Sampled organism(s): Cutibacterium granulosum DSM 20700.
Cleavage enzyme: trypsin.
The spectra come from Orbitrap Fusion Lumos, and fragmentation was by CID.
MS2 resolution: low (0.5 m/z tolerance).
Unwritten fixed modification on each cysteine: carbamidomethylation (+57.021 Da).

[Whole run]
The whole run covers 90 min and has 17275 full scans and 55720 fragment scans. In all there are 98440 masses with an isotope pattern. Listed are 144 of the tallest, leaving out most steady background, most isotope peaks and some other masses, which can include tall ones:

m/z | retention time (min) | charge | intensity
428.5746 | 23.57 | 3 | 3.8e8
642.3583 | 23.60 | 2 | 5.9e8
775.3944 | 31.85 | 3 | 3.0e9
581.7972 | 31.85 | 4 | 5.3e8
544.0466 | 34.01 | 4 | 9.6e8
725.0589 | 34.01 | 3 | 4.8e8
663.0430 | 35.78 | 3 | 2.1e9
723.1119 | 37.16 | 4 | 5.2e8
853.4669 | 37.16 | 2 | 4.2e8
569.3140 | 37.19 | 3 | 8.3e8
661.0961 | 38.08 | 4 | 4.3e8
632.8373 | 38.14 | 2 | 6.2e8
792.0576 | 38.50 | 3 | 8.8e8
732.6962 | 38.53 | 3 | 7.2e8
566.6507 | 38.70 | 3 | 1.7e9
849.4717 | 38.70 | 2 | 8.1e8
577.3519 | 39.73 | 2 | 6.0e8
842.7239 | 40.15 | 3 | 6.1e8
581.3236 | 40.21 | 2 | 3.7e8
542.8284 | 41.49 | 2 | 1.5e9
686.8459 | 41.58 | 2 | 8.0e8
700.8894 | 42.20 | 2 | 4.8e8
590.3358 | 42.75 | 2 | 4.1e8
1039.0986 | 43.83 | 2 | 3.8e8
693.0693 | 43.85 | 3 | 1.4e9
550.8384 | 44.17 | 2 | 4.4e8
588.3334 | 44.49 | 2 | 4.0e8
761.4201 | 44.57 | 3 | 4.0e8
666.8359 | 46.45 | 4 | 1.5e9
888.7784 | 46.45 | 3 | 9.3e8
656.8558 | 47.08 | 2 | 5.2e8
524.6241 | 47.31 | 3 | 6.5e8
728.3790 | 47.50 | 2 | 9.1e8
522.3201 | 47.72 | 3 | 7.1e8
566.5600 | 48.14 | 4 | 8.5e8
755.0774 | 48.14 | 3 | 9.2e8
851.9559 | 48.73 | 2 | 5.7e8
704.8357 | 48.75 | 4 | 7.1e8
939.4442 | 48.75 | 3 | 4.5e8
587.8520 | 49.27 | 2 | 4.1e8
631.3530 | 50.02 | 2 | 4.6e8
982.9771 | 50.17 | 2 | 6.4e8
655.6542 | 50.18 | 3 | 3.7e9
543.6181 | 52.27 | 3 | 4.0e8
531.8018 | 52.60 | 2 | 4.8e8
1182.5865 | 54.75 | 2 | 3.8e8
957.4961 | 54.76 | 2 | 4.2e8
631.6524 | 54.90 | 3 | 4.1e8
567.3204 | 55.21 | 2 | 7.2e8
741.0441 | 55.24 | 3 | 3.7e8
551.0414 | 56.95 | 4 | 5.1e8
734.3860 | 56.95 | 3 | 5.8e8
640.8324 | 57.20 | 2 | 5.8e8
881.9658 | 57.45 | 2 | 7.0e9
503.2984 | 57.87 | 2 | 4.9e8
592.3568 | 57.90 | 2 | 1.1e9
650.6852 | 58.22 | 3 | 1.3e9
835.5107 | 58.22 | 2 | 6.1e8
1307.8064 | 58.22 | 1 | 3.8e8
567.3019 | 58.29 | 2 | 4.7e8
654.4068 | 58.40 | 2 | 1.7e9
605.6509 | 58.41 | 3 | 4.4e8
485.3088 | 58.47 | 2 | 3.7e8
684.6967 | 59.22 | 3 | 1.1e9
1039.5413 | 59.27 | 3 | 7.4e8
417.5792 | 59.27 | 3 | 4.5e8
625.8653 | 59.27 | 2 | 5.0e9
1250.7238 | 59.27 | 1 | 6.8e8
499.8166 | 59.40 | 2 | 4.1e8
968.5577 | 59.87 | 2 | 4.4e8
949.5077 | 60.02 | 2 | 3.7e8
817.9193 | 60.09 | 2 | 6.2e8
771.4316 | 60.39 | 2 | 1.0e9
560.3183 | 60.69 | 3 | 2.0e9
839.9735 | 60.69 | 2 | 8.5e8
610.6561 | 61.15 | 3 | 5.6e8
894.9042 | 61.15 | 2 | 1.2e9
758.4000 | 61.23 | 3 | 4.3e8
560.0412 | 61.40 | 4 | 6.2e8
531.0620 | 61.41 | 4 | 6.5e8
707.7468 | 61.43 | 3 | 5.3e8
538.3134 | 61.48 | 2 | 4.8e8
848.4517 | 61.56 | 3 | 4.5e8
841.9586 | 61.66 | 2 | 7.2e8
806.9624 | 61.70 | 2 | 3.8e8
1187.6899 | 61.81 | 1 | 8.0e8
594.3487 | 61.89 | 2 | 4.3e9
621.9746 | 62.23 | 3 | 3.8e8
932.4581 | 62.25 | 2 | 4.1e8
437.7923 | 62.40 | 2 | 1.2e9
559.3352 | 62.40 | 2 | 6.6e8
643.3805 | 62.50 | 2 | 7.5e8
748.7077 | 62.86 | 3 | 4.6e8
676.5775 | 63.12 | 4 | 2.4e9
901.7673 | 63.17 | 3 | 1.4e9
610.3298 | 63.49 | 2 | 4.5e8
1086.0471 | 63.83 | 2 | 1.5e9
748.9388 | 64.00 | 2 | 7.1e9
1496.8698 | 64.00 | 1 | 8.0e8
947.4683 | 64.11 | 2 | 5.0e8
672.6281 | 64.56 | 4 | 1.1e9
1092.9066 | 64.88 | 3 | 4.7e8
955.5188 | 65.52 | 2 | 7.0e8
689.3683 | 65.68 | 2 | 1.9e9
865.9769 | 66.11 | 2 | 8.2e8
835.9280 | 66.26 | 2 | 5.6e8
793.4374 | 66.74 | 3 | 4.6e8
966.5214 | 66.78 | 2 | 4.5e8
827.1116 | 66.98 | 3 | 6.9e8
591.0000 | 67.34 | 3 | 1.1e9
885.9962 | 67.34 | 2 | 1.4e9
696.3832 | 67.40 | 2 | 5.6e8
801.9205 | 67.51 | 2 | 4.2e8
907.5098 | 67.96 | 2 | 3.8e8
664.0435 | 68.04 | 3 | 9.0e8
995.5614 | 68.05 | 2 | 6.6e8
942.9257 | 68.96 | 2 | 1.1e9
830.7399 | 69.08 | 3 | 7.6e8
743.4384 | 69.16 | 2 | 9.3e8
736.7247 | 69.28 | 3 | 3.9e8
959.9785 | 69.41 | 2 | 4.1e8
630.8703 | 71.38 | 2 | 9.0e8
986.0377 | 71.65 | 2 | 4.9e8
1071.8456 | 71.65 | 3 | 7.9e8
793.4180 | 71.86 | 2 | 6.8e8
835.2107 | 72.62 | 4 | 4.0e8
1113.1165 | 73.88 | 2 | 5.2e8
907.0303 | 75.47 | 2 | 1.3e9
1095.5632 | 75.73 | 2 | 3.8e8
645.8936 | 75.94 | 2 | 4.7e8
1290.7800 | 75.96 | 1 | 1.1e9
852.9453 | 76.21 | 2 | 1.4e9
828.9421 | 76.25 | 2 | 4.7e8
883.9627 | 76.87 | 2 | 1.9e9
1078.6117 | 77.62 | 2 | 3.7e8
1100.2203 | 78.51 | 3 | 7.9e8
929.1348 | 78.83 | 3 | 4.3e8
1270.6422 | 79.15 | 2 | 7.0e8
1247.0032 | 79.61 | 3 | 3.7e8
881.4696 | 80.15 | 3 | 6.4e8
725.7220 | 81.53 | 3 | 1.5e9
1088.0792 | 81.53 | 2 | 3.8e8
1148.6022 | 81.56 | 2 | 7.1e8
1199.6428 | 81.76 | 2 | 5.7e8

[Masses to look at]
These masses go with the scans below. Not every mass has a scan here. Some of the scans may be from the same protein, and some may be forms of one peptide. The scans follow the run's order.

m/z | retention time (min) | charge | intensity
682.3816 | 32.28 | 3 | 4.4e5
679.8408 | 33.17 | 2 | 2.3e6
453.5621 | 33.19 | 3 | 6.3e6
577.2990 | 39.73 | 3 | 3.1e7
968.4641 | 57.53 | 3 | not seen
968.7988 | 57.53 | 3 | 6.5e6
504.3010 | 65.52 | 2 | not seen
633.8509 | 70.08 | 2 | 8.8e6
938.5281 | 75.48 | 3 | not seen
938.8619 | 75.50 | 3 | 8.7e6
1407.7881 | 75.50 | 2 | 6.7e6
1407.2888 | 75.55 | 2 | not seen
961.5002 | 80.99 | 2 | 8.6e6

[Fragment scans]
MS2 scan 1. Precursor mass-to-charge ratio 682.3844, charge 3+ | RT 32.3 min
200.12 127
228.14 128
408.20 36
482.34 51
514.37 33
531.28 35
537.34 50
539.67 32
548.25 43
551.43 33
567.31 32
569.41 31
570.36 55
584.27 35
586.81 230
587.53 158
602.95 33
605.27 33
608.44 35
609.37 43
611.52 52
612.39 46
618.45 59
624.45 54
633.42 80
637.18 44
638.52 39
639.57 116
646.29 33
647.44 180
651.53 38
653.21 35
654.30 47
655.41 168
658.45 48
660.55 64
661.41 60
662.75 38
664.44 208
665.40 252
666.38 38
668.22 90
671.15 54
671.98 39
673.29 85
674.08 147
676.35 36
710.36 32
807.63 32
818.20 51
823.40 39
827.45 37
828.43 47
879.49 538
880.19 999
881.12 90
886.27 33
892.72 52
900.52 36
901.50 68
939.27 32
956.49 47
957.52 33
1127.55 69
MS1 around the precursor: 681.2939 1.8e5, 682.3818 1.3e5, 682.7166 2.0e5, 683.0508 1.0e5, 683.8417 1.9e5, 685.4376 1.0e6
Rank 1: unassigned

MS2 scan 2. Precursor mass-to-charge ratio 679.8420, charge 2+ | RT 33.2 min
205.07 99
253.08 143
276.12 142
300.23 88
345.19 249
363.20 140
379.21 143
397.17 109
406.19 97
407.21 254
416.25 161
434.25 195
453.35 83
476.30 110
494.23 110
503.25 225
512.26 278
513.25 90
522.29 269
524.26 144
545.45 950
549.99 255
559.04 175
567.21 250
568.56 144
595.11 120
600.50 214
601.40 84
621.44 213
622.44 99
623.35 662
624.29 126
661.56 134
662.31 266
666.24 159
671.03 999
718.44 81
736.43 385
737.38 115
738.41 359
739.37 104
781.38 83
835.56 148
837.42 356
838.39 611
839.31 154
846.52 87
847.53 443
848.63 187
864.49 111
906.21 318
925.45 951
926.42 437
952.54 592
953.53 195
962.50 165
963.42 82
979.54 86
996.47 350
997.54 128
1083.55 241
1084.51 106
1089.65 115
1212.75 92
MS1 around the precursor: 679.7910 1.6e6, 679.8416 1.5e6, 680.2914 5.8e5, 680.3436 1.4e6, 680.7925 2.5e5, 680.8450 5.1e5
Rank 1: IGVHDVDVAYDR
Confidence: high
Fragment annotation:
mz,ion
379.21,a4
407.21,b4
453.35,y3
494.23,a5
522.29,b5
524.26,y4
545.45,y9²⁺
595.11,y10²⁺
621.44,b6
622.44,b6 M+1
623.35,y5
624.29,y5 M+1
671.03,precursor-H2O²⁺
718.44,b7-H2O
736.43,b7
737.38,b7 M+1
738.41,y6
739.37,y6 M+1
835.56,b8
837.42,y7
952.54,y8
953.53,y8 M+1
1089.65,y9

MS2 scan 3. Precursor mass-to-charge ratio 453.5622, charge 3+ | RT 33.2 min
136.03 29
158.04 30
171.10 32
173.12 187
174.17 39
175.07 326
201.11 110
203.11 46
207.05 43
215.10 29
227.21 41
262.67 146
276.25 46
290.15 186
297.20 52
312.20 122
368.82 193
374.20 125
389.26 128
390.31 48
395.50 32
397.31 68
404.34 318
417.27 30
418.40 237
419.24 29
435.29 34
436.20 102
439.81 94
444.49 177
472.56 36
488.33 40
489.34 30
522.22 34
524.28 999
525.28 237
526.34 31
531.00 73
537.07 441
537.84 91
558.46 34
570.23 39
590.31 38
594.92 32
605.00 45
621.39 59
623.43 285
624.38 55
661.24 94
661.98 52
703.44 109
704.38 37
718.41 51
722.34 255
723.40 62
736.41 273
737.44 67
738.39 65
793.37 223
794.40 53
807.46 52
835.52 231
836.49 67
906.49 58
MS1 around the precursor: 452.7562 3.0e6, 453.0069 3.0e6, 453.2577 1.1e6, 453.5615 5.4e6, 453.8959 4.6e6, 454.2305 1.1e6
Same neutral mass as scan 2, in a different charge state and at about the same time. Recurring here: that scan's b5, b6, b7, b8, y4 and y10²⁺.
Rank 1: IGVHDVDVAYDR
Confidence: high
Fragment annotation:
mz,ion
136.03,imm(Y)
171.10,b2
175.07,y1
262.67,y4²⁺
290.15,y2
312.20,y5²⁺
368.82,b7²⁺
389.26,b4-H2O
390.31,b4-H2O M+1
418.40,b8²⁺
435.29,y3-H2O
436.20,y3-NH3
522.22,b5
524.28,y4
525.28,y4 M+1
594.92,y10²⁺
621.39,b6
623.43,y5 or y11²⁺
718.41,b7-H2O
736.41,b7
737.44,b7 M+1
835.52,b8
836.49,b8 M+1
906.49,b9

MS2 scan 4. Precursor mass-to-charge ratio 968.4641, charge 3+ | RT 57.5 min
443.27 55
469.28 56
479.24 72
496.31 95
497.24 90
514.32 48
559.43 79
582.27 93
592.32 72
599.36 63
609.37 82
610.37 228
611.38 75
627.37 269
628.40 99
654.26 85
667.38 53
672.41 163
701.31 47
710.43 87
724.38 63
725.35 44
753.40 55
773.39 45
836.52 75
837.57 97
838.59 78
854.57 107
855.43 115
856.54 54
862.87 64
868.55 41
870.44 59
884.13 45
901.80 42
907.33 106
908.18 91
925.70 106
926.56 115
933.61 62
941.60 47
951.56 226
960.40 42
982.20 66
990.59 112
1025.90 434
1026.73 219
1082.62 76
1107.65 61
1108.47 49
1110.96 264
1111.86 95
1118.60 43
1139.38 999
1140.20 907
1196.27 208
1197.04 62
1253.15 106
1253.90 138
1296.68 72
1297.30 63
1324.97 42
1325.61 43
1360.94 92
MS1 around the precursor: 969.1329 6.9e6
Rank 1: ALAGSNIGGIAQTQEM[+15.9949]LDFCAEHGIGAR
Confidence: fairly high
Fragment annotation:
mz,ion
496.31,b6-H2O
514.32,b6
559.43,y10²⁺
592.32,y6-H2O
609.37,b7-H2O
610.37,y6
611.38,y6 M+1
627.37,b7
628.40,b7 M+1
667.38,b8-NH3
724.38,b9-NH3
837.57,b10-NH3
854.57,b10
907.33,y26³⁺
925.70,b11
1025.90,y18²⁺
1110.96,y20²⁺
1139.38,y21²⁺

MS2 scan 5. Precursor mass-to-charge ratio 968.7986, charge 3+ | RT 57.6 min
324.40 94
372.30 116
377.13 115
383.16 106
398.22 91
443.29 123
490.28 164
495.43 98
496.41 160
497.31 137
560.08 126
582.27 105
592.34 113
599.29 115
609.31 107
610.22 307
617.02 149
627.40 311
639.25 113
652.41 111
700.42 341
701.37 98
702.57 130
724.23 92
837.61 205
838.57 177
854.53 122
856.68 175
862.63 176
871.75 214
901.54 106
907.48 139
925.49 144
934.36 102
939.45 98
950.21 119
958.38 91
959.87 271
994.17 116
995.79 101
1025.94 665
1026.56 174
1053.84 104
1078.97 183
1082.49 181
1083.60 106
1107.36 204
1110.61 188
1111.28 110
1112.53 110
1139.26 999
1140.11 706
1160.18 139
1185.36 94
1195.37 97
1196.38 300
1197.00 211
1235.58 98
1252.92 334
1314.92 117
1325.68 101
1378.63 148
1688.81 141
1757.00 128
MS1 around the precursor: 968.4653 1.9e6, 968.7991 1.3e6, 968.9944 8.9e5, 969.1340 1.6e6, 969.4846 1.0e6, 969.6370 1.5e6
Rank 1: ALAGSNIGGIAQTQEM[+15.9949]LDFCAEHGIGAR via the M+1 peak
Confidence: low
Runners-up: ALAGSNIGGIAQTQ[+0.9840]EM[+15.9949]LDFCAEHGIGAR (very low); ALAGSNIGGIAQ[+0.9840]TQEM[+15.9949]LDFCAEHGIGAR (very low)
Deamidation and a 13C precursor both add about 1 Da.
Fragment annotation under the best match:
mz,ion
398.22,y4-H2O
592.34,y6-H2O
609.31,b7-H2O
610.22,y6
617.02,y11²⁺
627.40,b7
854.53,b10
907.48,b11-H2O or y26³⁺
925.49,b11
1025.94,y18²⁺
1110.61,y20²⁺
1139.26,y21²⁺
1195.37,y22²⁺
1235.58,b24-H2O²⁺
1252.92,y23²⁺

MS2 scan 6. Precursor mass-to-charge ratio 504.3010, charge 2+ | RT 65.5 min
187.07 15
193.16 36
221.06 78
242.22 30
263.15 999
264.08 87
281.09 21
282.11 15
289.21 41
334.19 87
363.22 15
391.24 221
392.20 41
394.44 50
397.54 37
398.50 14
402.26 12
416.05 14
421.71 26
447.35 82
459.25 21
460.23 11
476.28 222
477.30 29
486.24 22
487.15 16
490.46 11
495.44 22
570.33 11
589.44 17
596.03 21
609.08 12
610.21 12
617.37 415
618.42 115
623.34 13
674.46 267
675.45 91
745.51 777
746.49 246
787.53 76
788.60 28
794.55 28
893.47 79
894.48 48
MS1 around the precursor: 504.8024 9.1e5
Rank 1: GYLGLLKPF
Confidence: high
Fragment annotation:
mz,ion
193.16,a2
221.06,b2
263.15,y2
334.19,b3
391.24,y3 or b4
394.44,y7²⁺
476.28,a5 or y8²⁺
486.24,b5-H2O
495.44,precursor-H2O²⁺
617.37,y5
618.42,y5 M+1
674.46,y6
675.45,y6 M+1
745.51,b7
746.49,b7 M+1
787.53,y7
788.60,y7 M+1

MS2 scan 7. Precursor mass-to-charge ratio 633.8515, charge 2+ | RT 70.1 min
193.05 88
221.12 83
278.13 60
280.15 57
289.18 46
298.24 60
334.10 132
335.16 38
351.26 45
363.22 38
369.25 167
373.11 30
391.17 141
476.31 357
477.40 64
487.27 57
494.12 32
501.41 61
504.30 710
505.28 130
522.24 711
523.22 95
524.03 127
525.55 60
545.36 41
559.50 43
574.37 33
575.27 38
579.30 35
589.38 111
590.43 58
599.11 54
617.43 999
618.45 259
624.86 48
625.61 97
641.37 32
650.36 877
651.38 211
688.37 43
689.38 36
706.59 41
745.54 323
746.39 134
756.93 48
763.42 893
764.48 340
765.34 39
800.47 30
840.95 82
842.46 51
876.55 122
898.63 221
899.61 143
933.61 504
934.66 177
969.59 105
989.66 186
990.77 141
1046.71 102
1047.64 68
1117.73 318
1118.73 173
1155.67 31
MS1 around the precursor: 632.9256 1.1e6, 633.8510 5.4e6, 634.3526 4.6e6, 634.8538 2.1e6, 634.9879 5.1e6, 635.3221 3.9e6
Compared with scan 6, the neutral mass is about 259.10 Da heavier. The peaks in common include that scan's b3 and b7. Moved by the same mass: that scan's y2 to 522.24 (y5 here), y5 to 876.55 (y8 here), y6 to 933.61 (y9 here).
Rank 1: GYLGLLKPFGAM
Confidence: high
Fragment annotation:
mz,ion
193.05,a2
221.12,y2 or b2
278.13,y3
334.10,b3
363.22,a4
391.17,b4
476.31,a5
504.30,b5
505.28,b5 M+1
522.24,y5
523.22,y5 M+1
524.03,y10²⁺ or b10²⁺
589.38,a6
617.43,b6
618.45,b6 M+1
624.86,precursor-H2O²⁺
650.36,y6
651.38,y6 M+1
745.54,b7
763.42,y7
764.48,y7 M+1
842.46,b8
876.55,y8
933.61,y9
934.66,y9 M+1
989.66,b9
990.77,b9 M+1
1046.71,y10 or b10
1117.73,b11
1118.73,b11 M+1

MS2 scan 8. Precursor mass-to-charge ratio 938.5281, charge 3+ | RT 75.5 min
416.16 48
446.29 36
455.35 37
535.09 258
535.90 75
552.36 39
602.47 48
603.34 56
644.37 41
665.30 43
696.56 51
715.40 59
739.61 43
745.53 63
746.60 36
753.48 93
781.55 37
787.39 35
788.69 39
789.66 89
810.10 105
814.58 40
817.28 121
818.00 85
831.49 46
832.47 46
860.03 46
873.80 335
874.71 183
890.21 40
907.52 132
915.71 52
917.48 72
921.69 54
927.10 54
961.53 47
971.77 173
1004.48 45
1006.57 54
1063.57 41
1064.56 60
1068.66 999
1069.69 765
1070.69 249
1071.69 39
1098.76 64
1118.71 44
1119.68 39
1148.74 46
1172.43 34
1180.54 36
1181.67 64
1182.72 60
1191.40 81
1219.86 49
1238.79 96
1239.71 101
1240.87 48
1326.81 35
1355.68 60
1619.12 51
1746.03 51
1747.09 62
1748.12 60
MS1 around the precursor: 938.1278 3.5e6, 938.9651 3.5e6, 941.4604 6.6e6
Rank 1: GYLGLLKPFGAM[+15.9949]VLVGLPPEGLEISAR
Confidence: fairly high
Fragment annotation:
mz,ion
446.29,y4
535.09,y10²⁺
788.69,b15²⁺
814.58,a8
817.28,b16²⁺
873.80,b17²⁺
971.77,y9 or b9-H2O
1068.66,y10
1069.69,y10 M+1
1181.67,y11
1182.72,y11 M+1
1238.79,y12
1746.03,b17
1747.09,b17 M+1

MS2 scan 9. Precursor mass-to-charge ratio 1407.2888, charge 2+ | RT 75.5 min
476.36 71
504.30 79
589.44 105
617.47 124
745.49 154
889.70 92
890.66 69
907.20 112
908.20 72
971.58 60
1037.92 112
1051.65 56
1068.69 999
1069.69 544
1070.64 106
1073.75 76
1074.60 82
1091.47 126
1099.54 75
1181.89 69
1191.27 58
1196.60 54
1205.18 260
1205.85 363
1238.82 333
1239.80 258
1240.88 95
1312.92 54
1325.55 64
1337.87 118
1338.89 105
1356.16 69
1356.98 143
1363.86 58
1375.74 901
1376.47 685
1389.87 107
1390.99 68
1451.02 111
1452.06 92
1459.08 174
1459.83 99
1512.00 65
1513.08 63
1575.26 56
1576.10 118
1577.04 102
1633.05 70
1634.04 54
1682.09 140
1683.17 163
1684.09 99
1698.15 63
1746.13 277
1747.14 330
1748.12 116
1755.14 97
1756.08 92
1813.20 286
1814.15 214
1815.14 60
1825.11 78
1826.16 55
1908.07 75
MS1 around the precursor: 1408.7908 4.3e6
The same neutral mass as scan 8, at another charge and at about the same time. Shared peaks include that scan's b17, y10, y11 and y12.
Rank 1: GYLGLLKPFGAM[+15.9949]VLVGLPPEGLEISAR
Confidence: fairly high
Fragment annotation:
mz,ion
476.36,a5
504.30,b5
589.44,a6
617.47,b6
745.49,y7 or b7
971.58,y9
1051.65,y10-NH3
1068.69,y10
1069.69,y10 M+1
1181.89,y11
1238.82,y12
1239.80,y12 M+1
1337.87,y13
1338.89,y13 M+1
1363.86,b13
1451.02,y14
1452.06,y14 M+1
1459.08,b14-H2O
1576.10,b15
1577.04,b15 M+1
1633.05,b16
1634.04,b16 M+1
1746.13,b17
1747.14,b17 M+1

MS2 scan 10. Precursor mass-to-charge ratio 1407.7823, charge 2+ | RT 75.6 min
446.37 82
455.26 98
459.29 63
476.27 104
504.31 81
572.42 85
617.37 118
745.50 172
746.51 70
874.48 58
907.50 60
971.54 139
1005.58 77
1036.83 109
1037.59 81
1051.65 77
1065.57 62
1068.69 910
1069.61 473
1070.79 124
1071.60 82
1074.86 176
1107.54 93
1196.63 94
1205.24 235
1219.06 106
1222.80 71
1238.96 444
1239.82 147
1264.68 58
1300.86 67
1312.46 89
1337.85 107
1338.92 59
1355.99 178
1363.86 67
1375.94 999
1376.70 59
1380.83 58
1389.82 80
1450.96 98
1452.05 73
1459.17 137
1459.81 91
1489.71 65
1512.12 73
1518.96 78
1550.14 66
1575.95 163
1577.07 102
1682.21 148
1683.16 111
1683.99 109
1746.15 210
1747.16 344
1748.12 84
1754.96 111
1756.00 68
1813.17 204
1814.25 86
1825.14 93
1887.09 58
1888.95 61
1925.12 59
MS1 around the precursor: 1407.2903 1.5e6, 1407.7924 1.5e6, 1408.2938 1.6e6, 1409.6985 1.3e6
Rank 1: GYLGLLKPFGAM[+15.9949]VLVGLPPEGLEISAR via the M+1 peak
Confidence: fairly high
Fragment annotation:
mz,ion
446.37,y4
476.27,a5
504.31,b5
617.37,b6
745.50,y7 or b7
874.48,y8
971.54,y9
1051.65,y10-NH3
1068.69,y10
1069.61,y10 M+1
1238.96,y12
1239.82,y12 M+1
1264.68,b12
1337.85,y13
1338.92,y13 M+1
1363.86,b13
1450.96,y14
1452.05,y14 M+1
1459.81,b14-NH3
1550.14,y15
1575.95,b15
1577.07,b15 M+1
1746.15,b17
1825.14,y18 or b18-H2O

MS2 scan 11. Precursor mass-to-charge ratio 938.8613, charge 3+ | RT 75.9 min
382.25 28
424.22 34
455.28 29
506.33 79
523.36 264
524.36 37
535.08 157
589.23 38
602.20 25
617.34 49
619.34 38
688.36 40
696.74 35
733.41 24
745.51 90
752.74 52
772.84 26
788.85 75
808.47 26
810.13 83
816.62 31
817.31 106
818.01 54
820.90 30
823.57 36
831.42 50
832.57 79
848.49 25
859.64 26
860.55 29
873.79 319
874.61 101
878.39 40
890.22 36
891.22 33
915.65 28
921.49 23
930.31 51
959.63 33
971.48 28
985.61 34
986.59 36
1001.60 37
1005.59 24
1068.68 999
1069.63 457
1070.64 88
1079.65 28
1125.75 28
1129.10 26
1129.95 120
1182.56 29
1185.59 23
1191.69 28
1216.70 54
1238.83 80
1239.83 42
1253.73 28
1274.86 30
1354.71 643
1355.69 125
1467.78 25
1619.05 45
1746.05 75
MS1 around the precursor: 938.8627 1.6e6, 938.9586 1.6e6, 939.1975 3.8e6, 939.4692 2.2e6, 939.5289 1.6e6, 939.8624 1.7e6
Rank 1: GYLGLLKPFGAM[+15.9949]VLVGLPPEGLEISAR via the M+1 peak
Confidence: fairly high
Fragment annotation:
mz,ion
535.08,y10²⁺
617.34,b6
688.36,y6
745.51,y7 or b7
817.31,b16²⁺
873.79,b17²⁺
986.59,y19²⁺
1068.68,y10
1069.63,y10 M+1
1238.83,y12
1239.83,y12 M+1
1746.05,b17

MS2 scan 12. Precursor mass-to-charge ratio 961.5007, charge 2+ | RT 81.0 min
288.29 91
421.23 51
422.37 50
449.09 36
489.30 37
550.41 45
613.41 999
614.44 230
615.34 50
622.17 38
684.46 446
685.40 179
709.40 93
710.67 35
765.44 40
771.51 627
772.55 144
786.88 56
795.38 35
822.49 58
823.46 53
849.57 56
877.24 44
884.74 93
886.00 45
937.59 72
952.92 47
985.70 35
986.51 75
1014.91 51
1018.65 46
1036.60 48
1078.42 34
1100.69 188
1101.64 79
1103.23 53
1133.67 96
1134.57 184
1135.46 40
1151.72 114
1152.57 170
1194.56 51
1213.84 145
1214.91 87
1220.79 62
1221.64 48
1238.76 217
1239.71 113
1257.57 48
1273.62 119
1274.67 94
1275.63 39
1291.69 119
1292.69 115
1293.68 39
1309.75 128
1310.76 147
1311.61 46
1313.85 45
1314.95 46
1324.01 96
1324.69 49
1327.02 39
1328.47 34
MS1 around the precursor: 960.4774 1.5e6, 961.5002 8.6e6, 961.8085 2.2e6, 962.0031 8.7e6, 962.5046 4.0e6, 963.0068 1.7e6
Rank 1: GEFDFILN[+0.9840]TISAPIDLR
Confidence: high
Fragment annotation:
mz,ion
288.29,y2
421.23,a4
613.41,y5
614.44,y5 M+1
684.46,y6
685.40,y6 M+1
709.40,b6
771.51,y7
772.55,y7 M+1
822.49,b7
884.74,y8
937.59,b8
985.70,y9
1100.69,y10
1101.64,y10 M+1
1133.67,b10-H2O
1134.57,b10-NH3
1135.46,b10-NH3 M+1
1151.72,b10
1213.84,y11
1214.91,y11 M+1
1220.79,b11-H2O
1238.76,b11
1239.71,b11 M+1
1291.69,b12-H2O
1309.75,b12

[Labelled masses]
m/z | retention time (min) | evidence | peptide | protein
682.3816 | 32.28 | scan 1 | not assigned | -
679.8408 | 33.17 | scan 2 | IGVHDVDVAYDR | alcohol dehydrogenase (NADP(+)) (A0A9X5LUL4)
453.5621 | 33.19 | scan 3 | IGVHDVDVAYDR | alcohol dehydrogenase (NADP(+)) (A0A9X5LUL4)
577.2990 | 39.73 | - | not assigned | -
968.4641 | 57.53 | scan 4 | ALAGSNIGGIAQTQEM[+15.9949]LDFCAEHGIGAR | alcohol dehydrogenase (NADP(+)) (A0A9X5LUL4)
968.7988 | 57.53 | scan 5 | ALAGSNIGGIAQTQEM[+15.9949]LDFCAEHGIGAR via the M+1 peak (uncertain) | alcohol dehydrogenase (NADP(+)) (A0A9X5LUL4)
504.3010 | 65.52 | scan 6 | GYLGLLKPF | alcohol dehydrogenase (NADP(+)) (A0A9X5LUL4)
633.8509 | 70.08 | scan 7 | GYLGLLKPFGAM | alcohol dehydrogenase (NADP(+)) (A0A9X5LUL4)
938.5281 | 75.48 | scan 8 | GYLGLLKPFGAM[+15.9949]VLVGLPPEGLEISAR | alcohol dehydrogenase (NADP(+)) (A0A9X5LUL4)
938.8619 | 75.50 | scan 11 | GYLGLLKPFGAM[+15.9949]VLVGLPPEGLEISAR via the M+1 peak | alcohol dehydrogenase (NADP(+)) (A0A9X5LUL4)
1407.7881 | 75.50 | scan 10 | GYLGLLKPFGAM[+15.9949]VLVGLPPEGLEISAR via the M+1 peak | alcohol dehydrogenase (NADP(+)) (A0A9X5LUL4)
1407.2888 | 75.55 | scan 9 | GYLGLLKPFGAM[+15.9949]VLVGLPPEGLEISAR | alcohol dehydrogenase (NADP(+)) (A0A9X5LUL4)
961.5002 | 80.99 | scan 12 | GEFDFILN[+0.9840]TISAPIDLR | alcohol dehydrogenase (NADP(+)) (A0A9X5LUL4)

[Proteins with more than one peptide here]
- Scans 2, 3, 4, 5, 6, 7, 8, 9, 10, 11 and 12: 6 peptides of alcohol dehydrogenase (NADP(+)) (L860_04660, A0A9X5LUL4). These scans cover residues 237-280, 288-315 and 319-330 of its 354 residues.